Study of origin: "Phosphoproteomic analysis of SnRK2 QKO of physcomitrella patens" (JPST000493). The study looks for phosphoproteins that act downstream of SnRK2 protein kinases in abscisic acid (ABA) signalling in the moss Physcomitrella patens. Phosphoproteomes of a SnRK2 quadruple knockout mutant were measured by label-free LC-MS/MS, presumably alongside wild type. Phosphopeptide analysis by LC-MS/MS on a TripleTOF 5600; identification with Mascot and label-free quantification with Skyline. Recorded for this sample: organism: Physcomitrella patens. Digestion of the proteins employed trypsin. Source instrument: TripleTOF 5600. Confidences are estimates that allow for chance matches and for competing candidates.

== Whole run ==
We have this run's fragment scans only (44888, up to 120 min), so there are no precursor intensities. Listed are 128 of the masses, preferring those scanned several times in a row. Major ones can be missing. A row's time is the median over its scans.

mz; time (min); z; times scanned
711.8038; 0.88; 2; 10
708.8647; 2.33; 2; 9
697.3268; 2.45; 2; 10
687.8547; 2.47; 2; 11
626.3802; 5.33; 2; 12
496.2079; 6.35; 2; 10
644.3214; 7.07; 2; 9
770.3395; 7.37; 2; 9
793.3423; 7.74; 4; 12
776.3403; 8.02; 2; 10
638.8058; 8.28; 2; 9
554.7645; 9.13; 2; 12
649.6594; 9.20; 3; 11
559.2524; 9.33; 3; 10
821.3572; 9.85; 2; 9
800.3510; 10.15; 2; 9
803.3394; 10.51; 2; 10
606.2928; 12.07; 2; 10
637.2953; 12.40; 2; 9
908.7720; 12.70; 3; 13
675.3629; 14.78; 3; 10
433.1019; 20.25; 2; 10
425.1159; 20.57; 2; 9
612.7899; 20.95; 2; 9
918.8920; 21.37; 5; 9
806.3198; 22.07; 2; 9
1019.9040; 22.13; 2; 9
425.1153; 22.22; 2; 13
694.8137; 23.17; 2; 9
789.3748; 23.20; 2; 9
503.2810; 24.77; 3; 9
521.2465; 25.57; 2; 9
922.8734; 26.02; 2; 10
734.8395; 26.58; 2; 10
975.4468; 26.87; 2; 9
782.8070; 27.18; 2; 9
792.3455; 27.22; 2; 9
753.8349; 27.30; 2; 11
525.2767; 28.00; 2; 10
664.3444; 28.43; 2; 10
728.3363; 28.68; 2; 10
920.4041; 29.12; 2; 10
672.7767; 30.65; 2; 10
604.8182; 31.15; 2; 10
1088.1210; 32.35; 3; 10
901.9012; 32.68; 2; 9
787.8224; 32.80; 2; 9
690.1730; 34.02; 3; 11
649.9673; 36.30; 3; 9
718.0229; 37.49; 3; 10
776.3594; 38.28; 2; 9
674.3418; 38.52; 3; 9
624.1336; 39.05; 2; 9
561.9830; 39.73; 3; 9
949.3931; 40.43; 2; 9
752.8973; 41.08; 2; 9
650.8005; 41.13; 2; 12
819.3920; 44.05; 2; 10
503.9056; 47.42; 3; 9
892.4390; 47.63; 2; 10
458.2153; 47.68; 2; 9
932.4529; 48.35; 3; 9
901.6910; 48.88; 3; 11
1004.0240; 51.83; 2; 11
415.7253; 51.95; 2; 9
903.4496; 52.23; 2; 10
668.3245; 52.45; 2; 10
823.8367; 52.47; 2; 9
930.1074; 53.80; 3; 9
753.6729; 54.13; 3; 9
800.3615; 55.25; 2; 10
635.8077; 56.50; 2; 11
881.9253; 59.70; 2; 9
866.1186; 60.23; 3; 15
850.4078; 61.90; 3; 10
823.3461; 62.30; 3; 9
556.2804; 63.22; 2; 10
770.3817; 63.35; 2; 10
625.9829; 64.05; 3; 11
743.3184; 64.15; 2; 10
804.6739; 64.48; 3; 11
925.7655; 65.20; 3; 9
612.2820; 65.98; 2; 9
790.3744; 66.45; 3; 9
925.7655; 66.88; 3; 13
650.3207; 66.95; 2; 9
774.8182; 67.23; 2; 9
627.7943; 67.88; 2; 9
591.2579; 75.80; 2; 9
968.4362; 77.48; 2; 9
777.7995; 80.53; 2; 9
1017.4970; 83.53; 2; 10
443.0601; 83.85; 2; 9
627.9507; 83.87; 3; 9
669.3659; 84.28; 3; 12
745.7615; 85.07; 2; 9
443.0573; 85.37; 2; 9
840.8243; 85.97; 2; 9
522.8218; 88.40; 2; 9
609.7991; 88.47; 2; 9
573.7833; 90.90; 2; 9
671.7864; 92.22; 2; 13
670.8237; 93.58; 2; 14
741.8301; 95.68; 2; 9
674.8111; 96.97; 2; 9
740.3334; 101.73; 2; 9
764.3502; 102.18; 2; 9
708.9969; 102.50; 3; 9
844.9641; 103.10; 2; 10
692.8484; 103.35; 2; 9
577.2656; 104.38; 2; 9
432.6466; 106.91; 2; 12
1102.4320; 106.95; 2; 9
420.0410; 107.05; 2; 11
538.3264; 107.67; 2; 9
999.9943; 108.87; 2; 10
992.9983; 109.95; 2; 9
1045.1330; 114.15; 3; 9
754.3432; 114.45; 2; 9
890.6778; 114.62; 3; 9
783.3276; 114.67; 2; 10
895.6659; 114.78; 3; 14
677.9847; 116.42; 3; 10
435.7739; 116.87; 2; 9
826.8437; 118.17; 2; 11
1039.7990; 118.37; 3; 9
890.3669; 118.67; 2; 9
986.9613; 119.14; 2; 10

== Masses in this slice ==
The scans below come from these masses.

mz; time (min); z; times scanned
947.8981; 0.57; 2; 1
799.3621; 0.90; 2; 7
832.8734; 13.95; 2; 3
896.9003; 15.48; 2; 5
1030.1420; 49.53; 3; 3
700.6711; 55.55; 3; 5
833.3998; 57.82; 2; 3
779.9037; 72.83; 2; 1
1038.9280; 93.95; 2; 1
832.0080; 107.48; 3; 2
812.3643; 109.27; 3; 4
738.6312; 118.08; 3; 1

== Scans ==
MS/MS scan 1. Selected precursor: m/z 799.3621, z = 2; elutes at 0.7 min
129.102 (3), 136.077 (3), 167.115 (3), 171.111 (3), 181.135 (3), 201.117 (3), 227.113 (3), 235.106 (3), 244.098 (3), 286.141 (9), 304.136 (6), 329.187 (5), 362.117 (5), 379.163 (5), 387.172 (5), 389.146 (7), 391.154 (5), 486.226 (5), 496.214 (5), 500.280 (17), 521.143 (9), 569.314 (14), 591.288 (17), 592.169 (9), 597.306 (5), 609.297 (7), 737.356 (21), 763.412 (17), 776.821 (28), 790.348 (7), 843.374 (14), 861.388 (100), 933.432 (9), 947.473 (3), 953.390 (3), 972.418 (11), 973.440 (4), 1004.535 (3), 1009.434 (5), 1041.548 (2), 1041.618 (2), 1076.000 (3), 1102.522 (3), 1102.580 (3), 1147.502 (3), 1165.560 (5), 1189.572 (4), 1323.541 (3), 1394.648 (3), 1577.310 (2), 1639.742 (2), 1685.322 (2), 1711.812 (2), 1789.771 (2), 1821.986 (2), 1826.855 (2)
Ranked matches:
#1 AYSSSLQPPS[Phospho]PGAAGK	probable
Fragment annotation:
- 861.388: y9+
- 737.356: b7+
- 500.280: y6+
- 591.288: b6-H2O+
- 763.412: y9-H3PO4+
- 569.314: y7-H3PO4+
- 843.374: y9-H2O+
- 972.418: y10-NH3+
- 609.297: b6+
- 790.348: prec-H2O++
- 329.187: y4-NH3+
- 391.154: b4-H2O+
- 486.226: y10-H2O++
- 1189.572: y12+
- 129.102: y1-H2O+
- 136.077: immonium Y
- 235.106: b2+
- 1004.535: y11-H3PO4+
- 1102.522: y11+
- 1323.541: b13+

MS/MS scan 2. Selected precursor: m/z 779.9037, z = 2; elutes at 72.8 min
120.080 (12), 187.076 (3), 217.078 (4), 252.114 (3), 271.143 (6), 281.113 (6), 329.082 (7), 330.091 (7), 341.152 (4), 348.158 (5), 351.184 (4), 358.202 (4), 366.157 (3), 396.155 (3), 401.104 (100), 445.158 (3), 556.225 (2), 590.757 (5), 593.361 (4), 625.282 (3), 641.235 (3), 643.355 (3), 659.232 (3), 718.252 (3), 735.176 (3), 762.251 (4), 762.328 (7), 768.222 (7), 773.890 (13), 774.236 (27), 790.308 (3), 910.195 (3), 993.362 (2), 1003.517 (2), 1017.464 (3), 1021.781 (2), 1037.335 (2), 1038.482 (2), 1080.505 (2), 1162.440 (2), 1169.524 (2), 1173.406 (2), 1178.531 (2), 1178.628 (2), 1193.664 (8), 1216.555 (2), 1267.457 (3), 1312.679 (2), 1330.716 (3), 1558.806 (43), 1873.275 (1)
Ranked matches:
#1 NNHPNEFLLVSFK	probable
Fragment annotation:
- 1558.806: prec+
- 120.080: immonium F
- 1193.664: y10+
- 593.361: y5+
- 366.157: b3+
- 1330.716: y11+
- 1312.679: y11-H2O+

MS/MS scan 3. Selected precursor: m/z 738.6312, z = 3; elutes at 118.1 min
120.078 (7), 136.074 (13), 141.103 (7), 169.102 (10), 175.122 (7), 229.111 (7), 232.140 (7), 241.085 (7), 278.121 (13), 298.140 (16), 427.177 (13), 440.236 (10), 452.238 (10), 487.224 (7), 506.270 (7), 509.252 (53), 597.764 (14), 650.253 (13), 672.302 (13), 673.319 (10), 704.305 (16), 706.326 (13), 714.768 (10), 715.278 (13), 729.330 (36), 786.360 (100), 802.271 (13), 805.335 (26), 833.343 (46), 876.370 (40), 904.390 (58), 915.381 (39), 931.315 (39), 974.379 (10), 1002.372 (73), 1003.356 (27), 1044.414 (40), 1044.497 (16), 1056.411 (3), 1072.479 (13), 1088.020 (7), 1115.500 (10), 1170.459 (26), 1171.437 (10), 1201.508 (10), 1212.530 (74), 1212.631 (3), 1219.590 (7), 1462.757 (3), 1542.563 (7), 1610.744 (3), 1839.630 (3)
Ranked matches:
#1 S[Phospho]RYGEEEAPAEEGGYGGYGR	confident
Fragment annotation:
- 786.360: y8+
- 1212.530: y12+
- 1002.372: b8+
- 904.390: b8-H3PO4+
- 509.252: y5+
- 833.343: b7-H3PO4+
- 931.315: b7+
- 915.381: y9+
- 729.330: y7+
- 1170.459: b10+
- 298.140: internal-EAP
- 704.305: b6-H3PO4+
- 597.764: y12-H2O++
- 1072.479: b10-H3PO4+
- 136.074: immonium Y
- 650.253: b11++
- 672.302: y6+
- 802.271: b6+
- 714.768: b12++
- 1201.508: b11-H3PO4+
- 175.122: y1+
- 232.140: y2+
- 1542.563: b14+

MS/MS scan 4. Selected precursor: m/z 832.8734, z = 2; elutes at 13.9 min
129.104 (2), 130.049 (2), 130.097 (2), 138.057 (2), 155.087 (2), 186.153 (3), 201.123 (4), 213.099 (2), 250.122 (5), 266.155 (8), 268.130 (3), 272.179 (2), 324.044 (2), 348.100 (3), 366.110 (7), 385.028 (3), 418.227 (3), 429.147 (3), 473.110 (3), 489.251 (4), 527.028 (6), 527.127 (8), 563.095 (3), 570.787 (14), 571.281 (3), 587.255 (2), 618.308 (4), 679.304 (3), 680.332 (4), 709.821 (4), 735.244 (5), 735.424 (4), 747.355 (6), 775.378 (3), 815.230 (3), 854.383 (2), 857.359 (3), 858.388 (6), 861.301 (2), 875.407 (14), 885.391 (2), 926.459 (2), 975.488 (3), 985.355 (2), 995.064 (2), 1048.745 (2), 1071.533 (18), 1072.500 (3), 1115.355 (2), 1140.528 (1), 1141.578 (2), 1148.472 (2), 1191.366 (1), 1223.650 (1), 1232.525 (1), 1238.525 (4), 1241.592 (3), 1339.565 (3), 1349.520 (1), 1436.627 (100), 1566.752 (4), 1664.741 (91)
Ranked matches:
#1 DIPTS[Phospho]PVQEEAEAAK	confident
Fragment annotation:
- 1436.627: y13+
- 1664.741: prec+
- 1071.533: y10+
- 875.407: y8+
- 747.355: y7+
- 858.388: y8-NH3+
- 1238.525: y11+
- 618.308: y6+
- 709.821: y13-H2O++
- 201.123: a2+
- 418.227: y4+
- 1241.592: y12-H3PO4+
- 1339.565: y12+

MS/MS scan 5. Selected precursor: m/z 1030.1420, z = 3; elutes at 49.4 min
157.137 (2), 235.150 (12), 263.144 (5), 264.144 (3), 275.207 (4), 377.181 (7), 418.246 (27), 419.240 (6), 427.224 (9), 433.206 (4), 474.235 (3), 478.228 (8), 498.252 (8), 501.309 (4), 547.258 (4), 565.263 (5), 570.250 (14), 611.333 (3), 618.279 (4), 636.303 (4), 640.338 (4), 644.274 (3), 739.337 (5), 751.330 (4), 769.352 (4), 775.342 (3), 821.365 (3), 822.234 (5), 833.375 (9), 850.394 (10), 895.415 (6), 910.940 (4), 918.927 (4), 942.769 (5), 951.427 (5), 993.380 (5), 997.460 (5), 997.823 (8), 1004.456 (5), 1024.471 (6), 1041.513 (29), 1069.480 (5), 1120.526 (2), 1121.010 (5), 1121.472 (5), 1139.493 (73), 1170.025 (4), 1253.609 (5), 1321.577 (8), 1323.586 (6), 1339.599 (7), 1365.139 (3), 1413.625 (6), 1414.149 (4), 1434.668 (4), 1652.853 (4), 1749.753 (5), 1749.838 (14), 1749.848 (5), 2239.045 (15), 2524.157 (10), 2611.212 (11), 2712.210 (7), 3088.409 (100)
Ranked matches:
#1 VYNTSADVTMDAAPTVEAIPSTDAS[Phospho]PEKK	confident
Fragment annotation:
- 3088.409: prec+
- 1139.493: y10+
- 1041.513: y10-H3PO4+
- 2239.045: y21+
- 570.250: y10++
- 1749.838: y16+
- 2611.212: y25+
- 2524.157: y24+
- 850.394: b8+
- 833.375: b8-NH3+
- 1321.577: b13-H2O+
- 478.228: b4+
- 2712.210: y26+
- 377.181: b3+
- 1339.599: b13+
- 1413.625: y27++
- 1024.471: prec-NH3+++
- 1121.472: y10-H2O+
- 565.263: b5+
- 739.337: y6+
- 942.769: y27+++
- 951.427: b9+
- 1069.480: y20++
- 547.258: b5-H2O+
- 275.207: y2+
- 501.309: y4+
- 618.279: b6-H2O+
- 636.303: b6+
- 751.330: b7+
- 910.940: y17++
- 1434.668: y13-H2O+

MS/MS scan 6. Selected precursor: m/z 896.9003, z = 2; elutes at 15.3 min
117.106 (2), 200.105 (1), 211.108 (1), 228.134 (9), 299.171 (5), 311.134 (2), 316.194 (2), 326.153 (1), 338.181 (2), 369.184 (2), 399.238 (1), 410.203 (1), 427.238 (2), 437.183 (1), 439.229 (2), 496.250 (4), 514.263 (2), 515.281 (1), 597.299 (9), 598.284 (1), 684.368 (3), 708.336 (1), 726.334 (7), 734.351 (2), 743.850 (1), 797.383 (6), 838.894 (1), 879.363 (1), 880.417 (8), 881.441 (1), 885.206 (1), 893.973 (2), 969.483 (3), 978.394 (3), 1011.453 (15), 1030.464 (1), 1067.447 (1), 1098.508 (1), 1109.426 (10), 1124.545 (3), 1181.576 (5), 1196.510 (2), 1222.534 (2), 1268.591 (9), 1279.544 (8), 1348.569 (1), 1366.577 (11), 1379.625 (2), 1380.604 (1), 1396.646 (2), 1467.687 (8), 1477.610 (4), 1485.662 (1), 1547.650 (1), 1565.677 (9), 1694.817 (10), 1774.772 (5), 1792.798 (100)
Ranked matches:
#1 VQAQSGIMT[Phospho]AETGTYR	confident
Fragment annotation:
- 1792.798: prec+
- 1011.453: y9-H3PO4+
- 1366.577: y12+
- 1109.426: y9+
- 1268.591: y12-H3PO4+
- 228.134: b2+
- 597.299: y5+
- 1565.677: y14+
- 880.417: y8-H3PO4+
- 1467.687: y14-H3PO4+
- 1279.544: y11+
- 726.334: y6+
- 797.383: y7+
- 1181.576: y11-H3PO4+
- 299.171: b3+
- 1477.610: y13-NH3+
- 496.250: y4+
- 684.368: b7+
- 978.394: y8+
- 969.483: b10-H3PO4+
- 1124.545: y10-H3PO4+
- 514.263: b5+
- 427.238: b4+
- 1196.510: b11+
- 439.229: y3+
- 1222.534: y10+
- 338.181: y2+
- 734.351: y14-H3PO4++
- 1396.646: y13-H3PO4+
- 410.203: b4-NH3+
- 1348.569: y12-H2O+
- 1547.650: y14-H2O+
- 708.336: y6-H2O+
- 1067.447: b10+
- 399.238: a4+
- 200.105: internal-QA
- 211.108: b2-NH3+
- 1098.508: b11-H3PO4+

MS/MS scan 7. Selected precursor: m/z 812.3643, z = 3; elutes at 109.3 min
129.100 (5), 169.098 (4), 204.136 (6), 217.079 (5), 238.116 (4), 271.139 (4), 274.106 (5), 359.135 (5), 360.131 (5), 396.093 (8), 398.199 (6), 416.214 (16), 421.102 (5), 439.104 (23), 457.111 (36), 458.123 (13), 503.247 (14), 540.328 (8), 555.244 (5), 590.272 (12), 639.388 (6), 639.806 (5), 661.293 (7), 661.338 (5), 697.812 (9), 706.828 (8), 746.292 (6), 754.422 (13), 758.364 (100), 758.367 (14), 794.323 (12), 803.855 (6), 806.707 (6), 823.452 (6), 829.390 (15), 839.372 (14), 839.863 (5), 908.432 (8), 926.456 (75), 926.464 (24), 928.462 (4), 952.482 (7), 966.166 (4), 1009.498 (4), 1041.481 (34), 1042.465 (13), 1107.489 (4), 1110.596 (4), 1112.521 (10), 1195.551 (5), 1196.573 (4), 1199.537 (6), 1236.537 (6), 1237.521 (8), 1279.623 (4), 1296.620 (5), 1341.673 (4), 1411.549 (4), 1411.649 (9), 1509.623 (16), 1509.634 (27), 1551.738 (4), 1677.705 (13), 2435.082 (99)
Ranked matches:
#1 VGNLRVDS[Phospho]EGESADPAPASSPDGK	confident
Fragment annotation:
- 2435.082: prec+
- 926.456: y10+
- 1041.481: y11+
- 1509.623: b14+
- 416.214: y4+
- 829.390: y9+
- 758.367: y8+
- 503.247: y5+
- 839.372: b16++
- 754.422: b7+
- 1677.705: b16+
- 590.272: y6+
- 1112.521: y12+
- 1411.649: b14-H3PO4+
- 697.812: b13++
- 540.328: b5+
- 908.432: y10-H2O+
- 952.482: b9-H3PO4+
- 1236.537: b11+
- 204.136: y2+
- 398.199: y4-H2O+
- 639.388: b6+
- 803.855: b15++
- 823.452: b8-H3PO4+
- 1199.537: y13+
- 555.244: internal-PASSPD
- 129.100: a2+
- 1296.620: b13-H3PO4+
- 1009.498: b10-H3PO4+
- 169.098: internal-PA
- 271.139: b3+
- 1107.489: b10+

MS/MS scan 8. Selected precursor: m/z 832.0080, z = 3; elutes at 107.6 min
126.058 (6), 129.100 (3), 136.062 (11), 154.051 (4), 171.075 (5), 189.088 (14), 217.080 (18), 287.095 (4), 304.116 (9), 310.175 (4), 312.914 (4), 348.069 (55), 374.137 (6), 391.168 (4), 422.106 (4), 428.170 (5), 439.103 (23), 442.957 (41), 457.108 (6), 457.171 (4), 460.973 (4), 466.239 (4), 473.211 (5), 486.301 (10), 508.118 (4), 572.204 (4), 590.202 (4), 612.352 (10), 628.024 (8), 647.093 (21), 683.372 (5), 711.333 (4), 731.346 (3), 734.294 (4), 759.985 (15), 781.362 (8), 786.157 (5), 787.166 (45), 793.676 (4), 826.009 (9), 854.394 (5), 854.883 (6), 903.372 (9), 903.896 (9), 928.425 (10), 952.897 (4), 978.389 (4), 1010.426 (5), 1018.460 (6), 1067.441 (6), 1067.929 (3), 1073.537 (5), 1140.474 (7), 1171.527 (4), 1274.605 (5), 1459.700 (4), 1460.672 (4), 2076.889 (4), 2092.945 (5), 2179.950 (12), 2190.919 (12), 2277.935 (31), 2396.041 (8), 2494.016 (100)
Ranked matches:
#1 SESGGGDVTM[Oxidation]GEAENEFAGS[Phospho]PNKK	confident
Fragment annotation:
- 2494.016: prec+
- 2277.935: y22+
- 217.080: b2+
- 759.985: y22+++
- 189.088: a2+
- 2179.950: y22-H3PO4+
- 2190.919: y21+
- 928.425: y8+
- 486.301: y4+
- 612.352: y6-H3PO4+
- 903.372: y16++
- 304.116: b3+
- 826.009: prec-H2O+++
- 781.362: y7+
- 1067.441: y20++
- 1018.460: y20-H3PO4++
- 683.372: y7-H3PO4+
- 1010.426: y18++
- 854.394: y16-H3PO4++
- 1073.537: y10-H3PO4+
- 2092.945: y21-H3PO4+
- 1459.700: y14-H3PO4+
- 590.202: b7+
- 952.897: y17++
- 572.204: b7-H2O+
- 1171.527: y10+
- 457.171: b6-H2O+
- 2076.889: y19+

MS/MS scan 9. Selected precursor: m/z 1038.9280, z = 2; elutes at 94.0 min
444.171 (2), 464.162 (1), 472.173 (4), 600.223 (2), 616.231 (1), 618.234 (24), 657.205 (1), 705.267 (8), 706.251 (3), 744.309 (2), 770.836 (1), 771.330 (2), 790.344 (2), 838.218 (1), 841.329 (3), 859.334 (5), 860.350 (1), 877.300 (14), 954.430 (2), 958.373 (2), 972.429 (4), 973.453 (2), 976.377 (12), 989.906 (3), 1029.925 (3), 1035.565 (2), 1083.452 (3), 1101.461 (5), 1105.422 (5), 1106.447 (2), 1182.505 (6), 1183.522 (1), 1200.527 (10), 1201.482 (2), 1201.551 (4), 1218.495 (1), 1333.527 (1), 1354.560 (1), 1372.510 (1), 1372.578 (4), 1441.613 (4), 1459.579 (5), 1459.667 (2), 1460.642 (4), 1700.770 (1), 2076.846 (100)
Ranked matches:
#1 ENKENEDLEVGDSPGSDDQ	probable
Fragment annotation:
- 618.234: y6+
- 877.300: y9+
- 976.377: y10+
- 1200.527: b10+
- 705.267: y7+
- 1182.505: b10-H2O+
- 859.334: b7+
- 1105.422: y11+
- 1101.461: b9+
- 1372.578: b12+
- 972.429: b8+
- 1441.613: b13-H2O+
- 1029.925: prec-H2O++
- 841.329: b7-H2O+
- 1083.452: b9-H2O+
- 600.223: y6-H2O+
- 744.309: b6+
- 958.373: y10-H2O+
- 1201.482: y12-NH3+
- 464.162: y4+
- 1218.495: y12+
- 1333.527: y13+
- 1354.560: b12-H2O+

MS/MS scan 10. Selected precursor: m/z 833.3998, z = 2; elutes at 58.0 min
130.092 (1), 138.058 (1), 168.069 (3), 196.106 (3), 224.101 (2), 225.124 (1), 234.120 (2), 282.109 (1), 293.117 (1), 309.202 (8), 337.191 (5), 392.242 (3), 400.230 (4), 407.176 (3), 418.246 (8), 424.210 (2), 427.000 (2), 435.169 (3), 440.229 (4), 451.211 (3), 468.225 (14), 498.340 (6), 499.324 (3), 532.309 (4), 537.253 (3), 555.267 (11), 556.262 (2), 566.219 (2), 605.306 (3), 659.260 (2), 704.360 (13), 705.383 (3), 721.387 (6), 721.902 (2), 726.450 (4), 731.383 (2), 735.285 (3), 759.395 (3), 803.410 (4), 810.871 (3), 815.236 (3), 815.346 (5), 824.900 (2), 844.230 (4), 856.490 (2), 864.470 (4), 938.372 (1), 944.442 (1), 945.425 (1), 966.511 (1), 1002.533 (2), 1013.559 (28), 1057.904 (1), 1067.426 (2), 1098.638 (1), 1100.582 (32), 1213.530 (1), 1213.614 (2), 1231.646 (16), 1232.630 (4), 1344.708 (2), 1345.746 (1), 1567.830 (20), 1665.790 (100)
Ranked matches:
#1 GS[Phospho]PLMSPLVGDQSGIK	confident
Fragment annotation:
- 1665.790: prec+
- 1100.582: y11+
- 1013.559: y10+
- 1231.646: y12+
- 468.225: b5-H3PO4+
- 704.360: y7+
- 555.267: b6-H3PO4+
- 721.387: y14++
- 337.191: b4-H3PO4+
- 864.470: b9-H3PO4+
- 532.309: y5+
- 803.410: y8+
- 435.169: b4+
- 824.900: prec-NH3++
- 1213.614: y12-H2O+
- 1344.708: y13+
- 224.101: b3-H3PO4+
- 944.442: b9-H2O+

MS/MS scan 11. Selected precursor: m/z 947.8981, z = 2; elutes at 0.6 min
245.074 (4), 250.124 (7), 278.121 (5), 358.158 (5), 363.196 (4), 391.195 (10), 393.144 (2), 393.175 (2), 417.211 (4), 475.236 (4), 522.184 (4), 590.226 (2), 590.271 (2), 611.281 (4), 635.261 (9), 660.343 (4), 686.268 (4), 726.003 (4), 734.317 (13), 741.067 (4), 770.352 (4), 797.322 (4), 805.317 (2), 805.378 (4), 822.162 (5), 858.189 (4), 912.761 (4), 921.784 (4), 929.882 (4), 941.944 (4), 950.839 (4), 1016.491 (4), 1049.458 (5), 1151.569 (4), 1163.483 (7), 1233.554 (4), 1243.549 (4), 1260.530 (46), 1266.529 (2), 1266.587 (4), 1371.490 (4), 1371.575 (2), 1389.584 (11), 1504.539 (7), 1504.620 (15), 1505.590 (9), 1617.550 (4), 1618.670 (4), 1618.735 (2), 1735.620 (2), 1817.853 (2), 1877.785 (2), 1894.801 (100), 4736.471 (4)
Ranked matches:
#1 NYIDEPNDEAVC[Carbamidomethyl]DANR	probable
Fragment annotation:
- 1260.530: b11+
- 1504.620: y13+
- 734.317: y6+
- 1389.584: y12+
- 391.195: b3+
- 635.261: b5+
- 1163.483: y10+
- 363.196: a3+
- 805.378: y7+
- 1371.575: y12-H2O+

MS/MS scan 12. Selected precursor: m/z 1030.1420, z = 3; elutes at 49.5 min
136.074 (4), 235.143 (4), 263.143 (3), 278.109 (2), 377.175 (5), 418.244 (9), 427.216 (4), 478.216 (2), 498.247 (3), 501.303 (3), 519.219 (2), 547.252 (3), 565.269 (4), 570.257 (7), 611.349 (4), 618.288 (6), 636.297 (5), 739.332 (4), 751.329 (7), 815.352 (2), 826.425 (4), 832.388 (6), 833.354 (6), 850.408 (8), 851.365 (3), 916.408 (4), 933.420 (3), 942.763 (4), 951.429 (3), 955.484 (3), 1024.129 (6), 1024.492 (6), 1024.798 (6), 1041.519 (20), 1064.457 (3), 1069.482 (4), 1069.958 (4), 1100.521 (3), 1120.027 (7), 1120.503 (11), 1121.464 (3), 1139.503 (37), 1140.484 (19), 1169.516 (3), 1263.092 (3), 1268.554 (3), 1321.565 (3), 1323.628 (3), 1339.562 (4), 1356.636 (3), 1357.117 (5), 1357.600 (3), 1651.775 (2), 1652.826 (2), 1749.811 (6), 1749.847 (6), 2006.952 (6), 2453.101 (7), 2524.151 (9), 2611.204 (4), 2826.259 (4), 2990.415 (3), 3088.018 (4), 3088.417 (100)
The same precursor as scan 5 and at about the same time. The peaks in common include that scan's y6+, y10+, y10++, y16+, y20++, y24+, y25+ and y27+++.
Ranked matches:
#1 VYNTSADVTMDAAPTVEAIPSTDAS[Phospho]PEKK	probable
Fragment annotation:
- 3088.417: prec+
- 1139.503: y10+
- 1041.519: y10-H3PO4+
- 2524.151: y24+
- 850.408: b8+
- 751.329: b7+
- 2453.101: y23+
- 1120.027: y21++
- 570.257: y10++
- 833.354: b8-NH3+
- 618.288: b6-H2O+
- 1024.129: prec-H2O+++
- 1749.847: y16+
- 832.388: b8-H2O+
- 2006.952: y19+
- 636.297: b6+
- 377.175: b3+
- 2611.204: y25+
- 739.332: y6+
- 565.269: b5+
- 136.074: immonium Y
- 2826.259: y27+
- 1339.562: b13+
- 826.425: y16-H3PO4++
- 235.143: a2+
- 942.763: y27+++
- 1069.482: y20++
- 933.420: b9-H2O+
- 263.143: b2+
- 1268.554: b12+
- 1321.565: b13-H2O+
- 501.303: y4+
- 547.252: b5-H2O+
- 951.429: b9+
- 1064.457: b10-H2O+
- 1323.628: y12+
- 1356.636: y26++
- 478.216: y8++

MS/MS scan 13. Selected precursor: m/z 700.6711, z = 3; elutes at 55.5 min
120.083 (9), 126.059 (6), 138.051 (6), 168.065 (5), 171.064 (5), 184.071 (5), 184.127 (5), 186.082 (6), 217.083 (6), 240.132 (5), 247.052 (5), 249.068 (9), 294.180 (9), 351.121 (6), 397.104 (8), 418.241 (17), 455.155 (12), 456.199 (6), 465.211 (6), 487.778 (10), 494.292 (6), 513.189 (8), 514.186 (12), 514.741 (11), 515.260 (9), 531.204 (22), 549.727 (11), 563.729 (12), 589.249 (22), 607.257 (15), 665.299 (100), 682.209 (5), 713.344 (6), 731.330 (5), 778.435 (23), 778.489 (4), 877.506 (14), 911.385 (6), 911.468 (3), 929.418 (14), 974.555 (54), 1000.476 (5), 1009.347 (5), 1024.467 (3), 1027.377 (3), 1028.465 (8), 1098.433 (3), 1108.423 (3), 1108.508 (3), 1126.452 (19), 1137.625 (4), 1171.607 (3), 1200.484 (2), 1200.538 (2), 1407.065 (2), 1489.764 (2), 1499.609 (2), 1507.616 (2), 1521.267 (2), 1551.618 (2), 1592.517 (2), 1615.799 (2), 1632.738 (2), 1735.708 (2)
Ranked matches:
#1 RDKDSET[Phospho]DVPVGGAVSLFK	likely
#2 RDKDS[Phospho]ETDVPVGGAVSLFK	unlikely
Fragment annotation for the leading candidate:
- 974.555: y10+
- 778.435: y8+
- 1126.452: b9+
- 877.506: y9+
- 514.186: b8++
- 563.729: b9++
- 514.741: b9-H3PO4++
- 487.778: y10++
- 120.083: immonium F
- 294.180: y2+
- 515.260: b4+
- 1028.465: b9-H3PO4+
- 494.292: y4+
- 731.330: b6+
- 1009.347: b8-H2O+
- 1027.377: b8+
- 1098.433: a9+
- 1108.423: b9-H2O+
- 1171.607: y12-NH3+
- 1507.616: b14+

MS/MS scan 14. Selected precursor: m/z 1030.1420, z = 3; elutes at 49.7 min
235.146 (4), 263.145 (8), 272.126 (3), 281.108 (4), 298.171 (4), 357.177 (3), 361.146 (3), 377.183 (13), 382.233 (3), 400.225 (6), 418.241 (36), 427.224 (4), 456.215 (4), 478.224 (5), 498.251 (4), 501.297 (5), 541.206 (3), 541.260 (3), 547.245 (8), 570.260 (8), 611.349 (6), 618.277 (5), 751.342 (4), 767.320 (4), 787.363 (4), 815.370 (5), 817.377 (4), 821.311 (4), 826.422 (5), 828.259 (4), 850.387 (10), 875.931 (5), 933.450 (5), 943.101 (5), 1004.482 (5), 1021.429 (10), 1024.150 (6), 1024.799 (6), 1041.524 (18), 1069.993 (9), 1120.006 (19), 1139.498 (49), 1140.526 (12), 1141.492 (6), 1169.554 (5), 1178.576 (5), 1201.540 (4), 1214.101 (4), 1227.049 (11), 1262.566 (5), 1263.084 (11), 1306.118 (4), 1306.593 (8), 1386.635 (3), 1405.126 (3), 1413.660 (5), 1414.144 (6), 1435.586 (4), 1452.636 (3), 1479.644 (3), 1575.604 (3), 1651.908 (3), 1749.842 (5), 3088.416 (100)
Same precursor as scan 5 and at about the same time. Shared peaks include scan 5's b3+, b4+, b8+, y4+, y10+, y10++ and y16+.
Ranked matches:
#1 VYNTSADVTMDAAPTVEAIPSTDAS[Phospho]PEKK	likely
#2 VYNTSADVTMDAAPTVEAIPST[Phospho]DASPEKK	unlikely
#3 VYNTSADVTMDAAPTVEAIPS[Phospho]TDASPEKK	unlikely
Fragment annotation for the leading candidate:
- 1139.498: y10+
- 1120.006: y21++
- 1041.524: y10-H3PO4+
- 377.183: b3+
- 1227.049: y23++
- 850.387: b8+
- 547.245: b5-H2O+
- 570.260: y10++
- 1306.593: y12-NH3+
- 1024.150: prec-H2O+++
- 1169.554: y22++
- 1262.566: y24++
- 1749.842: y16+
- 826.422: y16-H3PO4++
- 478.224: b4+
- 618.277: b6-H2O+
- 501.297: y4+
- 1413.660: y27++
- 235.146: a2+
- 498.251: internal-PTVEA
- 1306.118: y25++
- 1405.126: y27-NH3++
- 1452.636: y13+

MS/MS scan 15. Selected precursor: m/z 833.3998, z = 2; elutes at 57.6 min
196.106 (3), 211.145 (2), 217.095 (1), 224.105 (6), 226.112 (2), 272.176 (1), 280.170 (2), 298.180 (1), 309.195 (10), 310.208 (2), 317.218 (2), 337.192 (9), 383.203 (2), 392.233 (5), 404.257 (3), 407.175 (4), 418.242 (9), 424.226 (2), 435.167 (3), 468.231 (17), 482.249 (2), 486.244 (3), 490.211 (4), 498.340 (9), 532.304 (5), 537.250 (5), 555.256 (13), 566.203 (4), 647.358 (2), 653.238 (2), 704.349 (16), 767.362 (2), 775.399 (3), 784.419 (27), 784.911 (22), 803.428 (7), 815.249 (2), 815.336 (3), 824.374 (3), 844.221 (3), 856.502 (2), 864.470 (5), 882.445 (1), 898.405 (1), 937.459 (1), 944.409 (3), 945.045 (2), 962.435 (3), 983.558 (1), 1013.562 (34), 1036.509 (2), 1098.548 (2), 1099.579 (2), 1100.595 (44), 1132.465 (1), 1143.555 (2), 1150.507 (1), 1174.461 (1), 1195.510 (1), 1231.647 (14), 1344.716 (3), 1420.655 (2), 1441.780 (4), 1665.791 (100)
Same precursor as scan 10 and at about the same time. Recurring here: that scan's b4+, y5+, y7+, y8+, y10+, y11+, y12+ and y13+.
Ranked matches:
#1 GS[Phospho]PLMSPLVGDQSGIK	confident
Fragment annotation:
- 1665.791: prec+
- 1100.595: y11+
- 1013.562: y10+
- 784.419: prec-H3PO4++
- 468.231: b5-H3PO4+
- 704.349: y7+
- 1231.647: y12+
- 555.256: b6-H3PO4+
- 337.192: b4-H3PO4+
- 803.428: y8+
- 224.105: b3-H3PO4+
- 532.304: y5+
- 864.470: b9-H3PO4+
- 1441.780: y14+
- 566.203: b5+
- 404.257: y4+
- 435.167: b4+
- 962.435: b9+
- 1344.716: y13+
- 653.238: b6+
- 211.145: internal-PL
- 317.218: y3+
- 1036.509: b11-H3PO4+

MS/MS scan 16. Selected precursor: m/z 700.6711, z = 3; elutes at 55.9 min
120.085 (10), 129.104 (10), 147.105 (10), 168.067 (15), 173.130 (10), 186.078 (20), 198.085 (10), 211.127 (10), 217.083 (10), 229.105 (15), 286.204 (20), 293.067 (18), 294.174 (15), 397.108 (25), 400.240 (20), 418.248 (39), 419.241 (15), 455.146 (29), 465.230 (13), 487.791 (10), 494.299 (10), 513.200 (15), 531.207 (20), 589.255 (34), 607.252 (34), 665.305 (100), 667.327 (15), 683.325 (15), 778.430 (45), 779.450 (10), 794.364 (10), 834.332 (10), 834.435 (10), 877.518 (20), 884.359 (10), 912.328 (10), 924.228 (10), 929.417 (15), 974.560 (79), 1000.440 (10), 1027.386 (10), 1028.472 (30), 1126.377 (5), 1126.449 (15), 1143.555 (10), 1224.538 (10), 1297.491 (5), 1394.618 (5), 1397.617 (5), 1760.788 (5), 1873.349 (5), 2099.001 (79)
Ranked matches:
#1 RDKDS[Phospho]ETDVPVGGAVSLFK	possible
#2 RDKDSET[Phospho]DVPVGGAVSLFK	unlikely
Fragment annotation for the leading candidate:
- 974.560: y10+
- 778.430: y8+
- 1028.472: b9-H3PO4+
- 877.518: y9+
- 1126.449: b9+
- 129.104: y1-H2O+
- 487.791: y10++
- 494.299: y4+
- 884.359: a7+
- 912.328: b7+
- 1027.386: b8+

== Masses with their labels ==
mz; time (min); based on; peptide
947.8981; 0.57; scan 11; NYIDEPNDEAVC[Carbamidomethyl]DANR
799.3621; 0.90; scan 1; AYSSSLQPPS[Phospho]PGAAGK
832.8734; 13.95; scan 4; DIPTS[Phospho]PVQEEAEAAK
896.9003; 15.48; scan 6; VQAQSGIMT[Phospho]AETGTYR
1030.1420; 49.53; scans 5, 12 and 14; VYNTSADVTMDAAPTVEAIPSTDAS[Phospho]PEKK
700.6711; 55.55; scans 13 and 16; RDKDSET[Phospho]DVPVGGAVSLFK (site uncertain)
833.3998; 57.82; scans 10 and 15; GS[Phospho]PLMSPLVGDQSGIK
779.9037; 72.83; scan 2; NNHPNEFLLVSFK
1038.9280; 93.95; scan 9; ENKENEDLEVGDSPGSDDQ
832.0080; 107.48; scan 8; SESGGGDVTM[Oxidation]GEAENEFAGS[Phospho]PNKK
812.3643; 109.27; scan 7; VGNLRVDS[Phospho]EGESADPAPASSPDGK
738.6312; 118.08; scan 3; S[Phospho]RYGEEEAPAEEGGYGGYGR